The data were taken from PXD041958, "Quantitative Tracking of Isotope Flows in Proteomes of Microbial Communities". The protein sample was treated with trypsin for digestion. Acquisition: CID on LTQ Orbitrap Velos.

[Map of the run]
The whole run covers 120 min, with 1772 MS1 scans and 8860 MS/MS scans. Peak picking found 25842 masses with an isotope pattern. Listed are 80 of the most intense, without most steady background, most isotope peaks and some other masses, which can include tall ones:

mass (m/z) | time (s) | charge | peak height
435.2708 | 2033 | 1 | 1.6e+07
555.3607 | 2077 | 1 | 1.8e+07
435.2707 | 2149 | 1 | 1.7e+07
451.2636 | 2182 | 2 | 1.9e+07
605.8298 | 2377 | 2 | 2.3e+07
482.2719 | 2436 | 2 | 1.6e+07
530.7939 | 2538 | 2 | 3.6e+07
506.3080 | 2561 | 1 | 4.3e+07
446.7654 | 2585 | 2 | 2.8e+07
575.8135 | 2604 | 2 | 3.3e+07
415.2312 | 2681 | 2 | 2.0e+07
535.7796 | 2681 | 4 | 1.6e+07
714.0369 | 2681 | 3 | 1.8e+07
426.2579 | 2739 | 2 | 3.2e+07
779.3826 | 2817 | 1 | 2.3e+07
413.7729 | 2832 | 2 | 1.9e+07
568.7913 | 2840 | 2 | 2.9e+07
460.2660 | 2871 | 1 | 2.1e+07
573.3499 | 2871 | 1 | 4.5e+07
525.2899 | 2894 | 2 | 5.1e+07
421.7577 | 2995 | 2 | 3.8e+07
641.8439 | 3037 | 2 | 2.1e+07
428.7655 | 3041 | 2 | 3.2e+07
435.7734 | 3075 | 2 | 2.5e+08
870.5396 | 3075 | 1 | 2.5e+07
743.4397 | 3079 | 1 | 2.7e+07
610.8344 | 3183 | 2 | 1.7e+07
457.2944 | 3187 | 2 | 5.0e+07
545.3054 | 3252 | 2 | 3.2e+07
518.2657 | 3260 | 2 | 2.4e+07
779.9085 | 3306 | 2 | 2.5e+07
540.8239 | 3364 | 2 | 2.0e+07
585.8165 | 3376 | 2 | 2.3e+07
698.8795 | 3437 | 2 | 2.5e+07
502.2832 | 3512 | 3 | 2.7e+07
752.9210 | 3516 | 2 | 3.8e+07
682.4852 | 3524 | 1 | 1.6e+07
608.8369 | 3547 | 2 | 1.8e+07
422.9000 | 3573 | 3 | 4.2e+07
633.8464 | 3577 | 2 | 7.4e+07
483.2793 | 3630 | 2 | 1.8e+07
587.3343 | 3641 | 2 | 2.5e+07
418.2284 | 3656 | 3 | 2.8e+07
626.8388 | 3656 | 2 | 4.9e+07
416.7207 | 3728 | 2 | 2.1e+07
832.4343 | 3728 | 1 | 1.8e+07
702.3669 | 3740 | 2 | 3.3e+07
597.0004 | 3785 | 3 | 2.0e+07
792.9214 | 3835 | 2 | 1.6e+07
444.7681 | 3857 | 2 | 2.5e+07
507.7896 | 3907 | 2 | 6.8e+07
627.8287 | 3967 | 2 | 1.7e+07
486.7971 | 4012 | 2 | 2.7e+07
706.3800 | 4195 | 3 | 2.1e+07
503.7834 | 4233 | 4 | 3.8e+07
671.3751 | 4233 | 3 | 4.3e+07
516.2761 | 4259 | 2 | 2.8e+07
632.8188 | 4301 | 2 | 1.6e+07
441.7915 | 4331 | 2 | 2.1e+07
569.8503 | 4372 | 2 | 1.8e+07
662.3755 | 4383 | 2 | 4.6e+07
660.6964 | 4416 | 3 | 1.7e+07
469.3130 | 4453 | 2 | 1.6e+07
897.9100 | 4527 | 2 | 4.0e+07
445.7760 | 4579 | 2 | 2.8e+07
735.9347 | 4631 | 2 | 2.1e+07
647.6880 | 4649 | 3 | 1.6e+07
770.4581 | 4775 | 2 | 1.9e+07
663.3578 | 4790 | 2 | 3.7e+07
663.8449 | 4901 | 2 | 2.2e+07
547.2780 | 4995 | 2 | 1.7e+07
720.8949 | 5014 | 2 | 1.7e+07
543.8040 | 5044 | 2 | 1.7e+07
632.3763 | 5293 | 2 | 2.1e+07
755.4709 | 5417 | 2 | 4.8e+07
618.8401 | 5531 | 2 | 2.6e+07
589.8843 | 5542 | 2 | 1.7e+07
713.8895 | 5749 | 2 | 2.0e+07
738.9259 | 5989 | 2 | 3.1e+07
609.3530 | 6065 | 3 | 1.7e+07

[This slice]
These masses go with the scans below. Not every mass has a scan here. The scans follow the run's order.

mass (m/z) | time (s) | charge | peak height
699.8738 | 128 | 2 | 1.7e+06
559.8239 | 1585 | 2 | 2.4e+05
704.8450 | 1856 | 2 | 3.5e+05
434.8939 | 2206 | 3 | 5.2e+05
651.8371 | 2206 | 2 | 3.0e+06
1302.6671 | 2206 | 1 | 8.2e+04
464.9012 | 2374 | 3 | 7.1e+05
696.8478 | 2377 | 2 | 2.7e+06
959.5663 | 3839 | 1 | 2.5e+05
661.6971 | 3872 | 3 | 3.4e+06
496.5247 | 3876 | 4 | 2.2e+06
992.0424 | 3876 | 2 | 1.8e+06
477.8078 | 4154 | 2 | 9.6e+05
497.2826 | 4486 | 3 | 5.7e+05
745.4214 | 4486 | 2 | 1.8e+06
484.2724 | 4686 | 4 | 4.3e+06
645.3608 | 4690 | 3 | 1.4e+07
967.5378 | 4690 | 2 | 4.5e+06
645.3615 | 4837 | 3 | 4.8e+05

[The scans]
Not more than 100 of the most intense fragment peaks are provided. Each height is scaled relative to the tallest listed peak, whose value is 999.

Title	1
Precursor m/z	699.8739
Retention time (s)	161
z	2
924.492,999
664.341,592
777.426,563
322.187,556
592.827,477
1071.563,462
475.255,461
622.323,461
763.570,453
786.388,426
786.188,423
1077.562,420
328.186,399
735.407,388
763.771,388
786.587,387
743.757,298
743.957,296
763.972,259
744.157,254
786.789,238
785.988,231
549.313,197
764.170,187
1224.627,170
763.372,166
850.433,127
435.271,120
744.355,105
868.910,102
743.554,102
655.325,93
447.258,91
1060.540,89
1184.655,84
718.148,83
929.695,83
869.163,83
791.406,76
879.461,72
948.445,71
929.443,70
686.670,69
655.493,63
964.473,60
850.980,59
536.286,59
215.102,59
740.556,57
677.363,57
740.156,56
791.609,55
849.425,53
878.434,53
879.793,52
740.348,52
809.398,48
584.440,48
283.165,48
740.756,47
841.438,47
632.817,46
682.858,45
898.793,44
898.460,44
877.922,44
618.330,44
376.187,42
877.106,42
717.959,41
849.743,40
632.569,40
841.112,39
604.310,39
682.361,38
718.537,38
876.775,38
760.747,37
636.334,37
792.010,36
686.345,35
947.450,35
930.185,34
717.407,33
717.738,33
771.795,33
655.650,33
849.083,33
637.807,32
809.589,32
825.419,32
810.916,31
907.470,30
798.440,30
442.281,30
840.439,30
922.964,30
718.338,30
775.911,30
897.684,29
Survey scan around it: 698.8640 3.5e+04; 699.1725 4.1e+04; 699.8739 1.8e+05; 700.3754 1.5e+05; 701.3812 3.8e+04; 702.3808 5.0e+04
Assigned peaks: y(2) at 322.187, y(3) at 435.271, y(4) at 549.313, y(5) at 664.341, y(6) at 777.426, y(7) at 924.492, y(8) at 1071.563, y(8) 2+ at 536.286, y(9) at 1184.655, y(9) 2+ at 592.827, b(2) at 215.102, b(3) at 328.186, b(4) at 475.255, b(5) at 622.323, b(6) at 735.407, b(7) at 850.433, b(8) at 964.473, b(9) at 1077.562, b(10) at 1224.627, y(7)-NH3 at 907.470, b(5)-H2O at 604.310, b(8)-NH3 at 947.450, b(9)-NH3 at 1060.540, a(4) at 447.258, internal FID at 376.187
Proposed peptide: DVLFFIDNIFR (99%)

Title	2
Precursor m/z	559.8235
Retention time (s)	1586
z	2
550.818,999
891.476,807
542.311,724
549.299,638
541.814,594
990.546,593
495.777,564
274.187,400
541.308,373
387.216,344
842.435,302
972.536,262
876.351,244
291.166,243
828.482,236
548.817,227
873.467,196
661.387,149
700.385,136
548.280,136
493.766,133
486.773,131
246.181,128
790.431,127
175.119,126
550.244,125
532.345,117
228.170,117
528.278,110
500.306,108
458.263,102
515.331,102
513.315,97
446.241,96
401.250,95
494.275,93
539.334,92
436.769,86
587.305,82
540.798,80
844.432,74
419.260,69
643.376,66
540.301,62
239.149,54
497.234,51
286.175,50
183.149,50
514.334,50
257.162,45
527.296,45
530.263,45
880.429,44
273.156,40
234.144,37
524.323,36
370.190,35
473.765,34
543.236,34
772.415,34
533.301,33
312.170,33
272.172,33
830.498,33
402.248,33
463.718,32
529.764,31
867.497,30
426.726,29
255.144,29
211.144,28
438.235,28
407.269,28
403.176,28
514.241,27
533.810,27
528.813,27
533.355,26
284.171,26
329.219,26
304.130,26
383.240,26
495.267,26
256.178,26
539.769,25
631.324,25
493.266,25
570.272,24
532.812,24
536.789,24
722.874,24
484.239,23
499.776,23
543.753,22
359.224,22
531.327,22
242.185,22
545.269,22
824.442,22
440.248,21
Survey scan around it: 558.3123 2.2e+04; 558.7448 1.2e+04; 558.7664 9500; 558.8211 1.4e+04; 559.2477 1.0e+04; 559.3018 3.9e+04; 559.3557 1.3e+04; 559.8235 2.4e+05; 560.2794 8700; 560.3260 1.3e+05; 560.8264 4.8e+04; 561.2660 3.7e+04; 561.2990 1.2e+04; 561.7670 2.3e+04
Assigned peaks: y(2) at 234.144, y(3) at 291.166, y(4) at 419.260, y(5) at 532.345, y(6) at 661.387, y(7) at 790.431, y(8) at 891.476, y(8) 2+ at 446.241, y(9) at 990.546, y(9) 2+ at 495.777, b(2) at 228.170, b(3) at 329.219, b(4) at 458.263, b(5) at 587.305, b(6) at 700.385, b(7) at 828.482, b(9) at 972.536, b(9) 2+ at 486.773, y(3)-H2O at 273.156, y(4)-H2O at 401.250, y(5)-H2O at 514.334, y(6)-H2O at 643.376, y(7)-H2O at 772.415, y(8)-H2O at 873.467, b(2)-NH3 at 211.144, b(4)-H2O at 440.248, b(5)-NH3 at 570.272, b(8)-H2O at 867.497, p-H2O 2+ at 550.818, internal IK at 242.185
Proposed peptide: KVTQ[Deamidated]EIKGSK (99%)

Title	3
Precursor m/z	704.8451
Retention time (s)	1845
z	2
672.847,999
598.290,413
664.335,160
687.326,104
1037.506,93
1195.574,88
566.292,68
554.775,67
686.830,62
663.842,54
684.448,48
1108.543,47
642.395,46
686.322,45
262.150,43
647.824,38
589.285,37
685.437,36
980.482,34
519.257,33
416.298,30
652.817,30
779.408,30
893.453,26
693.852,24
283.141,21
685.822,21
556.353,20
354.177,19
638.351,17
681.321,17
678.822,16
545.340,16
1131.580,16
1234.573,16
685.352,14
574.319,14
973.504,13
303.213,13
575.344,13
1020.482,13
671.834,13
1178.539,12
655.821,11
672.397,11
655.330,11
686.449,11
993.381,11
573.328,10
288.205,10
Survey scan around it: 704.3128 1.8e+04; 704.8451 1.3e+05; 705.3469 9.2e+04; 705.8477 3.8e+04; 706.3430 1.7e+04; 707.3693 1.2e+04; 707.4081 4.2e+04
Assigned peaks: y(2) at 303.213, y(3) at 416.298, y(4) at 545.340, y(6) at 779.408, y(7) at 893.453, y(8) at 980.482, y(9) at 1037.506, y(9) 2+ at 519.257, y(10) at 1108.543, y(10) 2+ at 554.775, y(11) at 1195.574, y(11) 2+ at 598.290, y(12) 2+ at 647.824, b(12) at 1234.573, y(9)-CH4SO at 973.504, y(9)-NH3 at 1020.482, y(11)-CH4SO at 1131.580, y(11)-NH3 at 1178.539, y(11)-CH4SO 2+ at 566.292, y(11)-H2O 2+ at 589.285, b(3)-H2O at 283.141, b(4)-H2O at 354.177, p-CH4SO 2+ at 672.847
Proposed peptide: NVSAGSNSM[Oxidation]ELKR (99%)

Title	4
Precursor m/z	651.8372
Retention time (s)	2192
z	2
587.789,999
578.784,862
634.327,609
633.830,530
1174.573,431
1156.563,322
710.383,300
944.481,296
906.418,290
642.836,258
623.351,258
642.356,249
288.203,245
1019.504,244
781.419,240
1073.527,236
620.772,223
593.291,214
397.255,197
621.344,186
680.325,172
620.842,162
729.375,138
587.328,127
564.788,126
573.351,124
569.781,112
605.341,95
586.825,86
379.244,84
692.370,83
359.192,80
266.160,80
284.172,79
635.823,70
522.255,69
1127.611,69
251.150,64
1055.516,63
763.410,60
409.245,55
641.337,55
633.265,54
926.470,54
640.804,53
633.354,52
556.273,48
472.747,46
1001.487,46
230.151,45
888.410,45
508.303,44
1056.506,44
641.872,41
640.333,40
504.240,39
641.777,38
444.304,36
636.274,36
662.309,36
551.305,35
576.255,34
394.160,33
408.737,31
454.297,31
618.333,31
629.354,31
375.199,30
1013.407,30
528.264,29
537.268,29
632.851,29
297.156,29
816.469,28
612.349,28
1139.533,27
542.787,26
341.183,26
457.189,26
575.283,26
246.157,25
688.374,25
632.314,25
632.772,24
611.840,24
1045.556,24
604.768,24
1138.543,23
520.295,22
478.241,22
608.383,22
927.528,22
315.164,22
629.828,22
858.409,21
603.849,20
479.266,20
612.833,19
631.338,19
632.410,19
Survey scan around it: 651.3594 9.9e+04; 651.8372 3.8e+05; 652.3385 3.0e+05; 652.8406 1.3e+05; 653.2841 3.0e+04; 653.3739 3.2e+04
Assigned peaks: y(2) at 284.172, y(3) at 397.255, y(5) at 623.351, y(6) at 710.383, y(7) at 781.419, y(8) at 944.481, y(8) 2+ at 472.747, y(9) at 1073.527, y(9) 2+ at 537.268, y(10) at 1174.573, y(10) 2+ at 587.789, b(2) at 230.151, b(3) at 359.192, b(4) at 522.255, b(5) at 593.291, b(6) at 680.325, b(8) at 906.418, b(9) at 1019.504, b(10) at 1156.563, b(10) 2+ at 578.784, y(2)-H2O at 266.160, y(3)-H2O at 379.244, y(5)-H2O at 605.341, y(6)-H2O at 692.370, y(7)-H2O at 763.410, y(8)-H2O at 926.470, y(9)-H2O at 1055.516, y(9)-NH3 at 1056.506, y(9)-H2O 2+ at 528.264, b(3)-H2O at 341.183, b(4)-H2O at 504.240, b(5)-H2O at 575.283, b(6)-H2O at 662.309, b(8)-H2O at 888.410, b(9)-H2O at 1001.487, b(10)-H2O at 1138.543, b(10)-NH3 at 1139.533, b(10)-H2O 2+ at 569.781, p-H2O 2+ at 642.836, internal LH at 251.150, internal TEY at 394.160
Proposed peptide: KTEYASPELHK (99%)

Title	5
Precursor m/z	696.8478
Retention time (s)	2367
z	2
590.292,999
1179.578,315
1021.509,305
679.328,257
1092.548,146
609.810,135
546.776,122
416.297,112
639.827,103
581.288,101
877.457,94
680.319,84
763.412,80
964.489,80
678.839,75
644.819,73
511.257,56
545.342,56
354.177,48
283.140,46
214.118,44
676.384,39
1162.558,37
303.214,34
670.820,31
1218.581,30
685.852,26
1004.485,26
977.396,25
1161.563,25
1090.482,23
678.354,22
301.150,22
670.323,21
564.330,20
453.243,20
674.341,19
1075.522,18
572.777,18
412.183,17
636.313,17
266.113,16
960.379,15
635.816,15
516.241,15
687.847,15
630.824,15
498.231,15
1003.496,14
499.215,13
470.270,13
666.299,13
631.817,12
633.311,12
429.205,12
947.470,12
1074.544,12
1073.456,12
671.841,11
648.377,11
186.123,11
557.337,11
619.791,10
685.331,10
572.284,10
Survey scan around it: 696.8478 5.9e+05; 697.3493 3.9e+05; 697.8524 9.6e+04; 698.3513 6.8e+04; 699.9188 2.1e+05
Compared with scan 3, the neutral mass is about 15.99 Da lighter. Recurring here: scan 3's y(2), y(3) and y(4). Shifted by that mass: that scan's b(12) to 1218.581, y(6) to 763.412, y(7) to 877.457, y(8) to 964.489, y(9) to 1021.509.
Assigned peaks: y(2) at 303.214, y(3) at 416.297, y(4) at 545.342, y(5) at 676.384, y(6) at 763.412, y(7) at 877.457, y(8) at 964.489, y(9) at 1021.509, y(9) 2+ at 511.257, y(10) at 1092.548, y(10) 2+ at 546.776, y(11) at 1179.578, y(11) 2+ at 590.292, y(12) 2+ at 639.827, b(2) at 214.118, b(3) at 301.150, b(5) at 429.205, b(6) at 516.241, b(10) at 977.396, b(11) at 1090.482, b(12) at 1218.581, y(9)-H2O at 1003.496, y(9)-NH3 at 1004.485, y(10)-H2O at 1074.544, y(10)-NH3 at 1075.522, y(11)-H2O at 1161.563, y(11)-NH3 at 1162.558, y(11)-H2O 2+ at 581.288, y(12)-H2O 2+ at 630.824, b(3)-H2O at 283.140, b(4)-H2O at 354.177, b(5)-NH3 at 412.183, b(6)-H2O at 498.231, b(6)-NH3 at 499.215, b(10)-NH3 at 960.379, b(11)-NH3 at 1073.456, a(2) at 186.123, p-H2O 2+ at 687.847
Proposed peptide: NVSAGSNSMELKR (99%)

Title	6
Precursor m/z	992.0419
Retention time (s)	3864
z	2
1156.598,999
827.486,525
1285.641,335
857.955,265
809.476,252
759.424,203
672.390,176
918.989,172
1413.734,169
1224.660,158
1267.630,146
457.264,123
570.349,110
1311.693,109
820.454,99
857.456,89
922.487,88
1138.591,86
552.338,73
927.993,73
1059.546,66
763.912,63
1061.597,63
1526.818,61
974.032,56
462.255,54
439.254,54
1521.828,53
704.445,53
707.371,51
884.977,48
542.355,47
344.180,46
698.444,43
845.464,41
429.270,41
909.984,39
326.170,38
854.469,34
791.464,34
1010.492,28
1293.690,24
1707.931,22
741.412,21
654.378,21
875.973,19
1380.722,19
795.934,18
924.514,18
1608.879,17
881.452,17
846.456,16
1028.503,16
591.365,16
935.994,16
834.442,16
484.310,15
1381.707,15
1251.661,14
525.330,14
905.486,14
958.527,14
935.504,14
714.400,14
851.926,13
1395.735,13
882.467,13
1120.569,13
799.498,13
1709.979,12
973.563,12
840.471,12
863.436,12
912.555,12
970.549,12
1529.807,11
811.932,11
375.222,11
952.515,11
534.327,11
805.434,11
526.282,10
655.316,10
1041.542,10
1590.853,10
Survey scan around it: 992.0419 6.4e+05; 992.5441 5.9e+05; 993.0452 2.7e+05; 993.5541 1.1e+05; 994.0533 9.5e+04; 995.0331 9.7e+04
Assigned peaks: y(3) at 375.222, y(4) at 462.255, y(6) at 672.390, y(7) at 759.424, y(8) at 922.487, y(9) at 1059.546, y(10) at 1156.598, y(11) at 1285.641, y(12) at 1413.734, y(12) 2+ at 707.371, y(13) at 1526.818, y(13) 2+ at 763.912, y(14) 2+ at 820.454, y(15) 2+ at 884.977, y(16) 2+ at 935.504, b(3) at 344.180, b(4) at 457.264, b(5) at 570.349, b(6) at 698.444, b(7) at 827.486, b(9) at 1061.597, b(10) at 1224.660, b(11) at 1311.693, b(13) at 1521.828, b(15) at 1707.931, b(15) 2+ at 854.469, b(16) 2+ at 918.989, y(6)-H2O at 654.378, y(7)-H2O at 741.412, y(9)-H2O at 1041.542, y(10)-H2O at 1138.591, y(11)-H2O at 1267.630, y(12)-H2O at 1395.735, y(15)-H2O 2+ at 875.973, b(3)-H2O at 326.170, b(4)-H2O at 439.254, b(5)-H2O at 552.338, b(7)-H2O at 809.476, b(11)-H2O at 1293.690, b(14)-H2O at 1590.853, b(14)-H2O 2+ at 795.934, b(15)-H2O 2+ at 845.464, b(16)-H2O 2+ at 909.984, a(4) at 429.270, a(5) at 542.355, internal EILK at 484.310, internal PISVE at 526.282
Proposed peptide: LTEILKQ[Deamidated]PHYSPISVEK (99%)

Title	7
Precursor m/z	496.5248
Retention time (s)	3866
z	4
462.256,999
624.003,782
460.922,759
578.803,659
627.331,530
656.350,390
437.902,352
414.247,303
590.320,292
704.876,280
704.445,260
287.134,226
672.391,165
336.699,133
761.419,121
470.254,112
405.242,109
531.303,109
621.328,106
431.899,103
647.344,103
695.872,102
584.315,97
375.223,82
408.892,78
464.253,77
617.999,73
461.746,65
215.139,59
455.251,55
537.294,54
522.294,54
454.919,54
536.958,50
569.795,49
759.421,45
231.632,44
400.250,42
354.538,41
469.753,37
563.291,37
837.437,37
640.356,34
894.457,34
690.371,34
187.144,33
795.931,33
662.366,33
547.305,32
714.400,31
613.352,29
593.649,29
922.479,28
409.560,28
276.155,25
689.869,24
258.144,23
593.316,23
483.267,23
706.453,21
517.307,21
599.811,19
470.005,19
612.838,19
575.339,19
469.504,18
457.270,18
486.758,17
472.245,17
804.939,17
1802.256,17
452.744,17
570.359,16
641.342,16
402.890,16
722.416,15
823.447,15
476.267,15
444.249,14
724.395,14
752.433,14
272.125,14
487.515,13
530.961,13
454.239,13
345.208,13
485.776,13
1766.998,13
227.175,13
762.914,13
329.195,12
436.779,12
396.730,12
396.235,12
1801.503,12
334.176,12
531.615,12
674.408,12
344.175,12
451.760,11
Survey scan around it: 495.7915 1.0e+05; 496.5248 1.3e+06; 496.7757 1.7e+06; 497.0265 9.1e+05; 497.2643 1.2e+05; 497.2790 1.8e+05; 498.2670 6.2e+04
Same neutral mass as scan 6, at another charge and at about the same time. Recurring here: scan 6's b(4), y(3), y(4), y(6), y(7) and y(8).
Assigned peaks: y(2) at 276.155, y(3) at 375.223, y(4) at 462.256, y(4) 2+ at 231.632, y(5) at 575.339, y(6) at 672.391, y(6) 2+ at 336.699, y(7) at 759.421, y(8) at 922.479, y(8) 2+ at 461.746, y(10) 2+ at 578.803, y(14) 3+ at 547.305, y(15) 3+ at 590.320, y(16) 3+ at 624.003, b(2) at 215.139, b(4) at 457.270, b(7) 2+ at 414.247, b(9) 2+ at 531.303, b(9) 3+ at 354.538, b(10) 2+ at 612.838, b(10) 3+ at 408.892, b(11) 2+ at 656.350, b(11) 3+ at 437.902, b(12) 2+ at 704.876, b(12) 3+ at 470.254, b(13) 2+ at 761.419, b(14) 2+ at 804.939, b(14) 3+ at 536.958, y(2)-H2O at 258.144, y(4)-H2O at 444.249, y(8)-H2O 2+ at 452.744, y(10)-H2O 2+ at 569.795, b(7)-H2O 2+ at 405.242, b(9)-H2O 2+ at 522.294, b(11)-H2O 2+ at 647.344, b(12)-H2O 2+ at 695.872, b(14)-H2O 2+ at 795.931, a(2) at 187.144, internal IL at 227.175, b(14) 3+ iso1 at 537.294
Proposed peptide: LTEILKQ[Deamidated]PHYSPISVEK (98%)

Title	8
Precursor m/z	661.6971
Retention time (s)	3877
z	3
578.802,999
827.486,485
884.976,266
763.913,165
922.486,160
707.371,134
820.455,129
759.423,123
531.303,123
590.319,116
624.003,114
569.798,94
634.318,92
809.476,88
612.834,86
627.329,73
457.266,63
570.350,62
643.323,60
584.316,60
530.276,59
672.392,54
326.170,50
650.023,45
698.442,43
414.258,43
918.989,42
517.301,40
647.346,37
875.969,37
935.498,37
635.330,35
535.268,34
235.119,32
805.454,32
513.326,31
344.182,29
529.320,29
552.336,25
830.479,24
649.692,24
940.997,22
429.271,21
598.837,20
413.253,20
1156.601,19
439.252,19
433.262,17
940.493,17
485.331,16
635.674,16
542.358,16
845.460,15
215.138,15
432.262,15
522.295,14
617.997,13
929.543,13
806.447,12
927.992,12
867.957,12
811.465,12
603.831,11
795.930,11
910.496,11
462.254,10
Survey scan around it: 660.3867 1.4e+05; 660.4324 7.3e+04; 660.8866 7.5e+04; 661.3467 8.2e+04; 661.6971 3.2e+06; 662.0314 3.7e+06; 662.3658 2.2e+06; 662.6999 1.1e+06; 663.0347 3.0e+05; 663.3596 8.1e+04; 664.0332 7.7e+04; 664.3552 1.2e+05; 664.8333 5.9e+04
The same neutral mass as scan 6, in a different charge state and at about the same time. Shared peaks include that scan's y(7), y(8), y(10), y(12) 2+, y(13) 2+, y(14) 2+, y(15) 2+ and y(16) 2+.
Assigned peaks: y(4) at 462.254, y(6) at 672.392, y(7) at 759.423, y(8) at 922.486, y(9) 2+ at 530.276, y(10) at 1156.601, y(10) 2+ at 578.802, y(11) 2+ at 643.323, y(12) 2+ at 707.371, y(13) 2+ at 763.913, y(14) 2+ at 820.455, y(15) 2+ at 884.976, y(15) 3+ at 590.319, y(16) 2+ at 935.498, y(16) 3+ at 624.003, b(2) at 215.138, b(3) at 344.182, b(4) at 457.266, b(5) at 570.350, b(6) at 698.442, b(7) at 827.486, b(9) 2+ at 531.303, b(10) 2+ at 612.834, b(16) 2+ at 918.989, y(10)-H2O 2+ at 569.798, y(11)-H2O 2+ at 634.318, y(15)-H2O 2+ at 875.969, b(3)-H2O at 326.170, b(4)-H2O at 439.252, b(5)-H2O at 552.336, b(7)-H2O at 809.476, b(9)-H2O 2+ at 522.295, b(10)-H2O 2+ at 603.831, b(11)-H2O 2+ at 647.346, b(14)-H2O 2+ at 795.930, b(15)-H2O 2+ at 845.460, a(4) at 429.271, a(5) at 542.358, internal PH at 235.119
Proposed peptide: LTEILKQ[Deamidated]PHYSPISVEK (99%)

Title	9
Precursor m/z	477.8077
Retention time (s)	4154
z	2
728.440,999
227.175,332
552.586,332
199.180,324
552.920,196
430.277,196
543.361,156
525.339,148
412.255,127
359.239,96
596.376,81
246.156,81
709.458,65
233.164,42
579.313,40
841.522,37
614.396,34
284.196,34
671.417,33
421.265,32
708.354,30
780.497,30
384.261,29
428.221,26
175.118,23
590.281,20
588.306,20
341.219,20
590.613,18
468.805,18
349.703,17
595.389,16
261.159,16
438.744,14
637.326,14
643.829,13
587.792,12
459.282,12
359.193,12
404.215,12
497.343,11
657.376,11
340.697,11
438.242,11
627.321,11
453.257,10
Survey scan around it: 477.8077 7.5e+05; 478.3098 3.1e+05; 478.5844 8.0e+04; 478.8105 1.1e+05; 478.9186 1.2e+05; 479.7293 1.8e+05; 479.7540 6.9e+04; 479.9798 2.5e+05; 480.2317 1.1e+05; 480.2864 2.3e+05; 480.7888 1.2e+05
Assigned peaks: y(1) at 175.118, y(2) at 246.156, y(3) at 359.239, y(4) at 430.277, y(5) at 543.361, y(6) at 614.396, y(7) at 671.417, y(8) at 728.440, y(9) at 841.522, y(9) 2+ at 421.265, b(2) at 227.175, b(3) at 284.196, b(4) at 341.219, b(5) at 412.255, b(6) at 525.339, b(7) at 596.376, b(8) at 709.458, b(9) at 780.497, a(2) at 199.180, a(5) at 384.261, a(6) at 497.343, p-H2O 2+ at 468.805
Proposed peptide: ILGGALALAR (99%)

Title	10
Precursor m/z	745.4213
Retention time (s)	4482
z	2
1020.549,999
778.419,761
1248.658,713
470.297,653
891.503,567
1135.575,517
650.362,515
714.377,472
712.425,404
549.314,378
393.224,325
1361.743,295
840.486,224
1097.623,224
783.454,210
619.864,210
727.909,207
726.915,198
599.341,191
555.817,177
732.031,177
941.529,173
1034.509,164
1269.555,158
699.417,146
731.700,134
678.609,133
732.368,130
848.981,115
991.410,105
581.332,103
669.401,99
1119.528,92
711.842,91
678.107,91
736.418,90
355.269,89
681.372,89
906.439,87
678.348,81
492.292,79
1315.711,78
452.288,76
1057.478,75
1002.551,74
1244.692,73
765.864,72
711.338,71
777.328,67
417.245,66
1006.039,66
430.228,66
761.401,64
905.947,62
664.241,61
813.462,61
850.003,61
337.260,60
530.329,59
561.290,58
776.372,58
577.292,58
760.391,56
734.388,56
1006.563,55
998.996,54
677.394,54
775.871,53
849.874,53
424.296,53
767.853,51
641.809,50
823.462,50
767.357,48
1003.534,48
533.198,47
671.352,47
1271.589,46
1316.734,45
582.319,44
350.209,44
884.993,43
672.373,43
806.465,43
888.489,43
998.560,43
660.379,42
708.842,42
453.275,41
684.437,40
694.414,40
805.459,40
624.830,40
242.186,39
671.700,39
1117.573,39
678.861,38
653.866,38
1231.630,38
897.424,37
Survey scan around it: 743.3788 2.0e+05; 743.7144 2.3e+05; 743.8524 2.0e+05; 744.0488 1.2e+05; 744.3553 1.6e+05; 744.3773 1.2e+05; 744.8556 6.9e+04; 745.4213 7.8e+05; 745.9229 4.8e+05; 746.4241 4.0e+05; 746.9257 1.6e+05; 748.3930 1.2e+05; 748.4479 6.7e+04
Assigned peaks: y(3) at 393.224, y(4) at 492.292, y(5) at 549.314, y(6) at 650.362, y(7) at 778.419, y(8) at 891.503, y(9) at 1020.549, y(10) at 1135.575, y(11) at 1248.658, y(11) 2+ at 624.830, y(12) at 1361.743, y(12) 2+ at 681.372, b(2) at 242.186, b(3) at 355.269, b(4) at 470.297, b(5) at 599.341, b(6) at 712.425, b(7) at 840.486, b(8) at 941.529, b(9) at 998.560, b(10) at 1097.623, b(11) at 1244.692, y(7)-NH3 at 761.401, y(10)-H2O at 1117.573, y(11)-NH3 at 1231.630, y(12)-H2O 2+ at 672.373, b(3)-H2O at 337.260, b(4)-H2O at 452.288, b(4)-NH3 at 453.275, b(5)-H2O at 581.332, b(5)-NH3 at 582.319, b(6)-H2O at 694.414, b(7)-NH3 at 823.462, p-H2O 2+ at 736.418
Proposed peptide: KILDEIQTGVFAR (99%)

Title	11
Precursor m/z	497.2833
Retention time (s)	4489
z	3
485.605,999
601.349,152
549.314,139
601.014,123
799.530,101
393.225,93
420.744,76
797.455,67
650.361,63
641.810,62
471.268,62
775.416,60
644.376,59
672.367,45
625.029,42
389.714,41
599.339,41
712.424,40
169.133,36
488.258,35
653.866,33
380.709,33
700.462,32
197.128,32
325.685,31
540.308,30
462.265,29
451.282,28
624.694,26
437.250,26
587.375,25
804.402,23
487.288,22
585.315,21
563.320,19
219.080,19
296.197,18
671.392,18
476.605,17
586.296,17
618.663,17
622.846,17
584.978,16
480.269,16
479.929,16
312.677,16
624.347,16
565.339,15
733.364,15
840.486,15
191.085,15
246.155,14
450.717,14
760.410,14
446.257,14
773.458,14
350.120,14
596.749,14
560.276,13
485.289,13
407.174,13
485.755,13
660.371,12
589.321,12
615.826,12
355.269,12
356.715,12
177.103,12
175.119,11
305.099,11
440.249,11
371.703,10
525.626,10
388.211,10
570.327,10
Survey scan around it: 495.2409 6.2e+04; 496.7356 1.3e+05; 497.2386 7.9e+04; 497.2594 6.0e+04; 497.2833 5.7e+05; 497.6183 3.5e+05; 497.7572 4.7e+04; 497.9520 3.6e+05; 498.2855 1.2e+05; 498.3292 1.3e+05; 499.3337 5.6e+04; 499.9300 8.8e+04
Same neutral mass as scan 10, in a different charge state and at about the same time. Shared peaks include that scan's b(3), b(5), b(6), b(7), y(3), y(5) and y(6).
Assigned peaks: y(1) at 175.119, y(2) at 246.155, y(3) at 393.225, y(5) at 549.314, y(6) at 650.361, y(6) 2+ at 325.685, y(7) 2+ at 389.714, y(8) 2+ at 446.257, b(3) at 355.269, b(5) at 599.339, b(6) at 712.424, b(6) 2+ at 356.715, b(7) at 840.486, b(7) 2+ at 420.744, b(8) 2+ at 471.268, b(11) 2+ at 622.846, y(7)-H2O at 760.410, y(7)-H2O 2+ at 380.709, y(8)-H2O 2+ at 437.250, y(11)-H2O 2+ at 615.826, y(12)-H2O 2+ at 672.367, b(3)-H2O 2+ at 169.133, b(8)-H2O 2+ at 462.265, b(10)-H2O 2+ at 540.308
Proposed peptide: KILDEIQTGVFAR (99%)

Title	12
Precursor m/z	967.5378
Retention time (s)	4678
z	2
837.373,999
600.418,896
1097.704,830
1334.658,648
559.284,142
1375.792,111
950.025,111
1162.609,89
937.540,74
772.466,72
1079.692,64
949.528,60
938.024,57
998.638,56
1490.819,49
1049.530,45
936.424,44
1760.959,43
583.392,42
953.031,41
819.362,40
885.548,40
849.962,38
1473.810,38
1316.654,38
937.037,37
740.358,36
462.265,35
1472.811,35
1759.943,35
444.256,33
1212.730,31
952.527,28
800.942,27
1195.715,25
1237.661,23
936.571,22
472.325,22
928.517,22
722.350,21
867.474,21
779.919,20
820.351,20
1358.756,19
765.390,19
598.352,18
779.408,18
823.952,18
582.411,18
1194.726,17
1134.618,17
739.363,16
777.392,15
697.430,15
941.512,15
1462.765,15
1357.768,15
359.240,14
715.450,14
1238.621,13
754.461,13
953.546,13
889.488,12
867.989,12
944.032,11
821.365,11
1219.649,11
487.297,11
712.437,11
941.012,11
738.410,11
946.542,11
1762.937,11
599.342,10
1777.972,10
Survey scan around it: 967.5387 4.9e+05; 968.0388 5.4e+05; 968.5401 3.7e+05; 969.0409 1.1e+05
Assigned peaks: y(3) at 359.240, y(4) at 472.325, y(5) at 600.418, y(6) at 715.450, y(7) at 772.466, y(8) at 885.548, y(9) at 998.638, y(10) at 1097.704, y(11) at 1212.730, y(12) at 1375.792, y(13) at 1490.819, y(15) 2+ at 867.474, b(4) at 444.256, b(5) at 559.284, b(6) at 722.350, b(7) at 837.373, b(9) at 1049.530, b(10) at 1162.609, b(12) at 1334.658, b(13) at 1462.765, b(16) at 1759.943, y(5)-NH3 at 583.392, y(6)-H2O at 697.430, y(7)-H2O at 754.461, y(10)-H2O at 1079.692, y(11)-H2O at 1194.726, y(11)-NH3 at 1195.715, y(11)-NH3 2+ at 598.352, y(12)-H2O at 1357.768, y(12)-NH3 at 1358.756, y(13)-H2O at 1472.811, y(13)-NH3 at 1473.810, b(7)-H2O at 819.362, b(7)-NH3 at 820.351, b(12)-H2O at 1316.654, b(14)-H2O 2+ at 779.408, a(10) at 1134.618, b(16) iso1 at 1760.959
Proposed peptide: SISRDYDVLIGDKLALR (99%)

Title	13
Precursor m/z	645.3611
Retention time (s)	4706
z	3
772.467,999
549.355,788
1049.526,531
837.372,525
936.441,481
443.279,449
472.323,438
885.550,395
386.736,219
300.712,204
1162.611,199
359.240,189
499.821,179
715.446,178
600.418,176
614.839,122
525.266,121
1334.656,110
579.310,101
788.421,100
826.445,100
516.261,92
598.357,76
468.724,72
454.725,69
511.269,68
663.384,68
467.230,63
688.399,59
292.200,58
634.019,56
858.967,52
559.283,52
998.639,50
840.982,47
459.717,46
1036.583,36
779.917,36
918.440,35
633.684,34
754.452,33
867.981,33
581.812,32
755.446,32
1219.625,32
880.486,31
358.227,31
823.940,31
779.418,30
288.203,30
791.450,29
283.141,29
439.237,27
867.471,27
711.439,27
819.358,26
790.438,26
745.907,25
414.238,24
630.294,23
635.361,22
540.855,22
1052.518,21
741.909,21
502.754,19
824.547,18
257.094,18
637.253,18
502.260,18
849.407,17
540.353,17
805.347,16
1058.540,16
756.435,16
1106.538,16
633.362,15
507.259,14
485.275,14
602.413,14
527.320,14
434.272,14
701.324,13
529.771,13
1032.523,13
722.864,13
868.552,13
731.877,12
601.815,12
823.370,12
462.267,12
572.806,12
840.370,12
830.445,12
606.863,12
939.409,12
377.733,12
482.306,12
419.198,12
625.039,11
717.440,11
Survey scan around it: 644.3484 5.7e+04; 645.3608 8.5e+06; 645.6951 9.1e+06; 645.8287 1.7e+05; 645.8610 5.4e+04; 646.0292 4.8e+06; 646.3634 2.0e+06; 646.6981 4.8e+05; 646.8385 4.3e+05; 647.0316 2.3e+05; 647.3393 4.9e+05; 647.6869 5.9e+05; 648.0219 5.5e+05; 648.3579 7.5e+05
Same neutral mass as scan 12, in a different charge state and at about the same time. Recurring here: scan 12's y(3), y(4), y(5), y(6), y(7), y(8), y(9) and y(15) 2+.
Assigned peaks: y(2) at 288.203, y(3) at 359.240, y(4) at 472.323, y(5) at 600.418, y(5) 2+ at 300.712, y(6) at 715.446, y(6) 2+ at 358.227, y(7) at 772.467, y(7) 2+ at 386.736, y(8) at 885.550, y(8) 2+ at 443.279, y(9) at 998.639, y(9) 2+ at 499.821, y(10) 2+ at 549.355, y(11) 2+ at 606.863, y(12) 2+ at 688.399, y(13) 2+ at 745.907, y(15) 2+ at 867.471, b(5) at 559.283, b(7) at 837.372, b(8) at 936.441, b(8) 2+ at 468.724, b(9) at 1049.526, b(9) 2+ at 525.266, b(10) at 1162.611, b(10) 2+ at 581.812, b(11) at 1219.625, b(12) at 1334.656, b(13) 2+ at 731.877, b(14) 2+ at 788.421, b(15) 2+ at 823.940, b(16) 2+ at 880.486, y(5)-NH3 2+ at 292.200, y(7)-H2O at 754.452, y(7)-NH3 at 755.446, y(7)-H2O 2+ at 377.733, y(8)-H2O 2+ at 434.272, y(10)-H2O 2+ at 540.353, y(11)-NH3 2+ at 598.357, y(15)-NH3 2+ at 858.967, b(7)-H2O at 819.358, b(8)-H2O 2+ at 459.717, b(9)-H2O 2+ at 516.261, b(10)-H2O 2+ at 572.806, b(14)-H2O 2+ at 779.418, y(10)-H2O 2+ iso1 at 540.855, b(14)-H2O 2+ iso1 at 779.917
Proposed peptide: SISRDYDVLIGDKLALR (99%)

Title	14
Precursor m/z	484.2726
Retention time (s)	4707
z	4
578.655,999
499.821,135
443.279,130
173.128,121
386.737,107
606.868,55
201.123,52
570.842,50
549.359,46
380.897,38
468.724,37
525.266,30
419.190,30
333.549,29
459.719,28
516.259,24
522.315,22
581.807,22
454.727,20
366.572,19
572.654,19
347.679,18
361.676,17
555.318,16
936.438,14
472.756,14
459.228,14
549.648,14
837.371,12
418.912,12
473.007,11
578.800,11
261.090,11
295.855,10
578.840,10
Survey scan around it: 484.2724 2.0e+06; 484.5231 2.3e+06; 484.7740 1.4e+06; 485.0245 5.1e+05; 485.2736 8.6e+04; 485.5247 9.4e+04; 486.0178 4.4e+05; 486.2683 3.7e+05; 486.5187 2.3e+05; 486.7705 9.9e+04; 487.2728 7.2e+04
The same neutral mass as scan 13, in a different charge state and at about the same time. The peaks in common include that scan's b(8) 2+, b(9) 2+, b(10) 2+, y(7) 2+, y(8) 2+, y(9) 2+, y(10) 2+ and y(11) 2+.
Assigned peaks: y(7) 2+ at 386.737, y(8) 2+ at 443.279, y(8) 3+ at 295.855, y(9) 2+ at 499.821, y(9) 3+ at 333.549, y(10) 2+ at 549.359, y(10) 3+ at 366.572, y(11) 2+ at 606.868, y(14) 3+ at 549.648, y(15) 3+ at 578.655, b(2) at 201.123, b(6) 2+ at 361.676, b(7) at 837.371, b(7) 2+ at 419.190, b(8) at 936.438, b(8) 2+ at 468.724, b(9) 2+ at 525.266, b(10) 2+ at 581.807, b(8)-H2O 2+ at 459.719, b(9)-H2O 2+ at 516.259, a(2) at 173.128
Proposed peptide: SISRDYDVLIGDKLALR (90%)

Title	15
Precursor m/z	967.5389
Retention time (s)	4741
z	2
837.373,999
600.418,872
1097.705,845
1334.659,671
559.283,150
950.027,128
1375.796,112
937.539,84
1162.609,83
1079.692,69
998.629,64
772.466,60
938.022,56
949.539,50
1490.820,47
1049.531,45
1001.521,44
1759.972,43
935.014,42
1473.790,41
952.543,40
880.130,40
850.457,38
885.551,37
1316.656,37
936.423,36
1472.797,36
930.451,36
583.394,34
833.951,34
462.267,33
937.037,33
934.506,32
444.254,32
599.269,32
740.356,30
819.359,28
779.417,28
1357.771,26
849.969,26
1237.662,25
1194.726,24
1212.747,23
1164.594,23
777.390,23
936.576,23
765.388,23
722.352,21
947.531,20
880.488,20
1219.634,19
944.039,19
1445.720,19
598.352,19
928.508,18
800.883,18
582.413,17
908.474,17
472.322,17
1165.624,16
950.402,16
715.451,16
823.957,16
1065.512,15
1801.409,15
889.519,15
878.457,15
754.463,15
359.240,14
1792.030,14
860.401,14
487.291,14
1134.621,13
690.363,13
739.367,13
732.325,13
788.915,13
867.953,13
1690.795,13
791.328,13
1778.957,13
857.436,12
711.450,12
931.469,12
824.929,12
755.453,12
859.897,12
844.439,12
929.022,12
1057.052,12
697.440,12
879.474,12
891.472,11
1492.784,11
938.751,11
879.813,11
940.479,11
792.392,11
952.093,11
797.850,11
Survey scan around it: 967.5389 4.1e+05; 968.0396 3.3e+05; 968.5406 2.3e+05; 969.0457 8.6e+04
Same neutral mass as scan 13, in a different charge state. Shared peaks include that scan's b(16) 2+, y(3), y(4), y(5), y(6), y(7), y(8) and y(9).
Assigned peaks: y(3) at 359.240, y(4) at 472.322, y(5) at 600.418, y(6) at 715.451, y(7) at 772.466, y(8) at 885.551, y(9) at 998.629, y(10) at 1097.705, y(12) at 1375.796, y(13) at 1490.820, b(4) at 444.254, b(5) at 559.283, b(6) at 722.352, b(7) at 837.373, b(9) at 1049.531, b(10) at 1162.609, b(11) at 1219.634, b(12) at 1334.659, b(16) at 1759.972, b(16) 2+ at 880.488, y(5)-NH3 at 583.394, y(6)-H2O at 697.440, y(7)-H2O at 754.463, y(10)-H2O at 1079.692, y(11)-H2O at 1194.726, y(11)-NH3 2+ at 598.352, y(12)-H2O at 1357.771, y(13)-H2O at 1472.797, y(13)-NH3 at 1473.790, b(7)-H2O at 819.359, b(12)-H2O at 1316.656, b(13)-NH3 at 1445.720, b(14)-H2O 2+ at 779.417, a(10) at 1134.621
Proposed peptide: SISRDYDVLIGDKLALR (99%)

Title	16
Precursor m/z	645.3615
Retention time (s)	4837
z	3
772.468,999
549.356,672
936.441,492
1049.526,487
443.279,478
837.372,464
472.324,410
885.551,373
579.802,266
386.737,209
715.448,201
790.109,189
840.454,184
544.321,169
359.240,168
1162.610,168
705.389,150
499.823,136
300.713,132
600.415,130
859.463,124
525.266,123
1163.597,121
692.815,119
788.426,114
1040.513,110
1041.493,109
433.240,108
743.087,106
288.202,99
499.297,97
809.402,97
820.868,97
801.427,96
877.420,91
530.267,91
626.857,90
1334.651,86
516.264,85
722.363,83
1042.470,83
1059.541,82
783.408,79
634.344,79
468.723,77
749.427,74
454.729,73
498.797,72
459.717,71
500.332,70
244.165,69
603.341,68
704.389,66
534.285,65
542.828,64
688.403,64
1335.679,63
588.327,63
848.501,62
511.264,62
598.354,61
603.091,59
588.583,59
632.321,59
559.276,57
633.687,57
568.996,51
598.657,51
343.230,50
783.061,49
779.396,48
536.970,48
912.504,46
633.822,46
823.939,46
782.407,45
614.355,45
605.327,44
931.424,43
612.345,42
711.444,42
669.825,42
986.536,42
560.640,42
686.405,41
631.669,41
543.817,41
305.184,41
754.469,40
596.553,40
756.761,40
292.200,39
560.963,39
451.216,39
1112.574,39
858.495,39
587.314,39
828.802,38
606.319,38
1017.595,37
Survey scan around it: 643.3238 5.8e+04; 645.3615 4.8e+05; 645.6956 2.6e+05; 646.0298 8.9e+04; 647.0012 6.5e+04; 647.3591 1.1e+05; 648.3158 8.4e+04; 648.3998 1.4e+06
The same neutral mass as scan 15, at another charge, but 2 min later. The peaks in common include scan 15's b(10), b(12), y(3), y(4), y(5), y(6), y(7) and y(8).
Assigned peaks: y(2) at 288.202, y(3) at 359.240, y(4) at 472.324, y(5) at 600.415, y(5) 2+ at 300.713, y(6) at 715.448, y(7) at 772.468, y(7) 2+ at 386.737, y(8) at 885.551, y(8) 2+ at 443.279, y(9) 2+ at 499.823, y(10) 2+ at 549.356, y(12) 2+ at 688.403, b(7) at 837.372, b(8) at 936.441, b(8) 2+ at 468.723, b(9) at 1049.526, b(9) 2+ at 525.266, b(10) at 1162.610, b(12) at 1334.651, b(14) 2+ at 788.426, b(15) 2+ at 823.939, y(5)-NH3 2+ at 292.200, y(11)-NH3 2+ at 598.354, b(8)-H2O 2+ at 459.717, b(9)-H2O 2+ at 516.264
Proposed peptide: SISRDYDVLIGDKLALR (99%)

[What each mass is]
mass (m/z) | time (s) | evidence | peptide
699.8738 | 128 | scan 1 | DVLFFIDNIFR
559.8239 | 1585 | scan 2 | KVTQ[Deamidated]EIKGSK
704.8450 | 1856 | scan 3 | NVSAGSNSM[Oxidation]ELKR
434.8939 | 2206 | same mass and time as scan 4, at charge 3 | KTEYASPELHK
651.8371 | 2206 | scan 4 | KTEYASPELHK
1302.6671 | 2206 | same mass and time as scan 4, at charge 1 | KTEYASPELHK
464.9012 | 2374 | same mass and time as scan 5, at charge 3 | NVSAGSNSMELKR
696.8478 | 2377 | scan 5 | NVSAGSNSMELKR
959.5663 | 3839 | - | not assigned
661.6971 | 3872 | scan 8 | LTEILKQ[Deamidated]PHYSPISVEK
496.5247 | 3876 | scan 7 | LTEILKQ[Deamidated]PHYSPISVEK
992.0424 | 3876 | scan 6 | LTEILKQ[Deamidated]PHYSPISVEK
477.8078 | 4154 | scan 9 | ILGGALALAR
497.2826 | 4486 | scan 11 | KILDEIQTGVFAR
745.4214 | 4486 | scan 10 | KILDEIQTGVFAR
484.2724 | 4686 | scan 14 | SISRDYDVLIGDKLALR
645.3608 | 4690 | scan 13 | SISRDYDVLIGDKLALR
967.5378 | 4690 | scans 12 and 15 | SISRDYDVLIGDKLALR
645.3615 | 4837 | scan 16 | SISRDYDVLIGDKLALR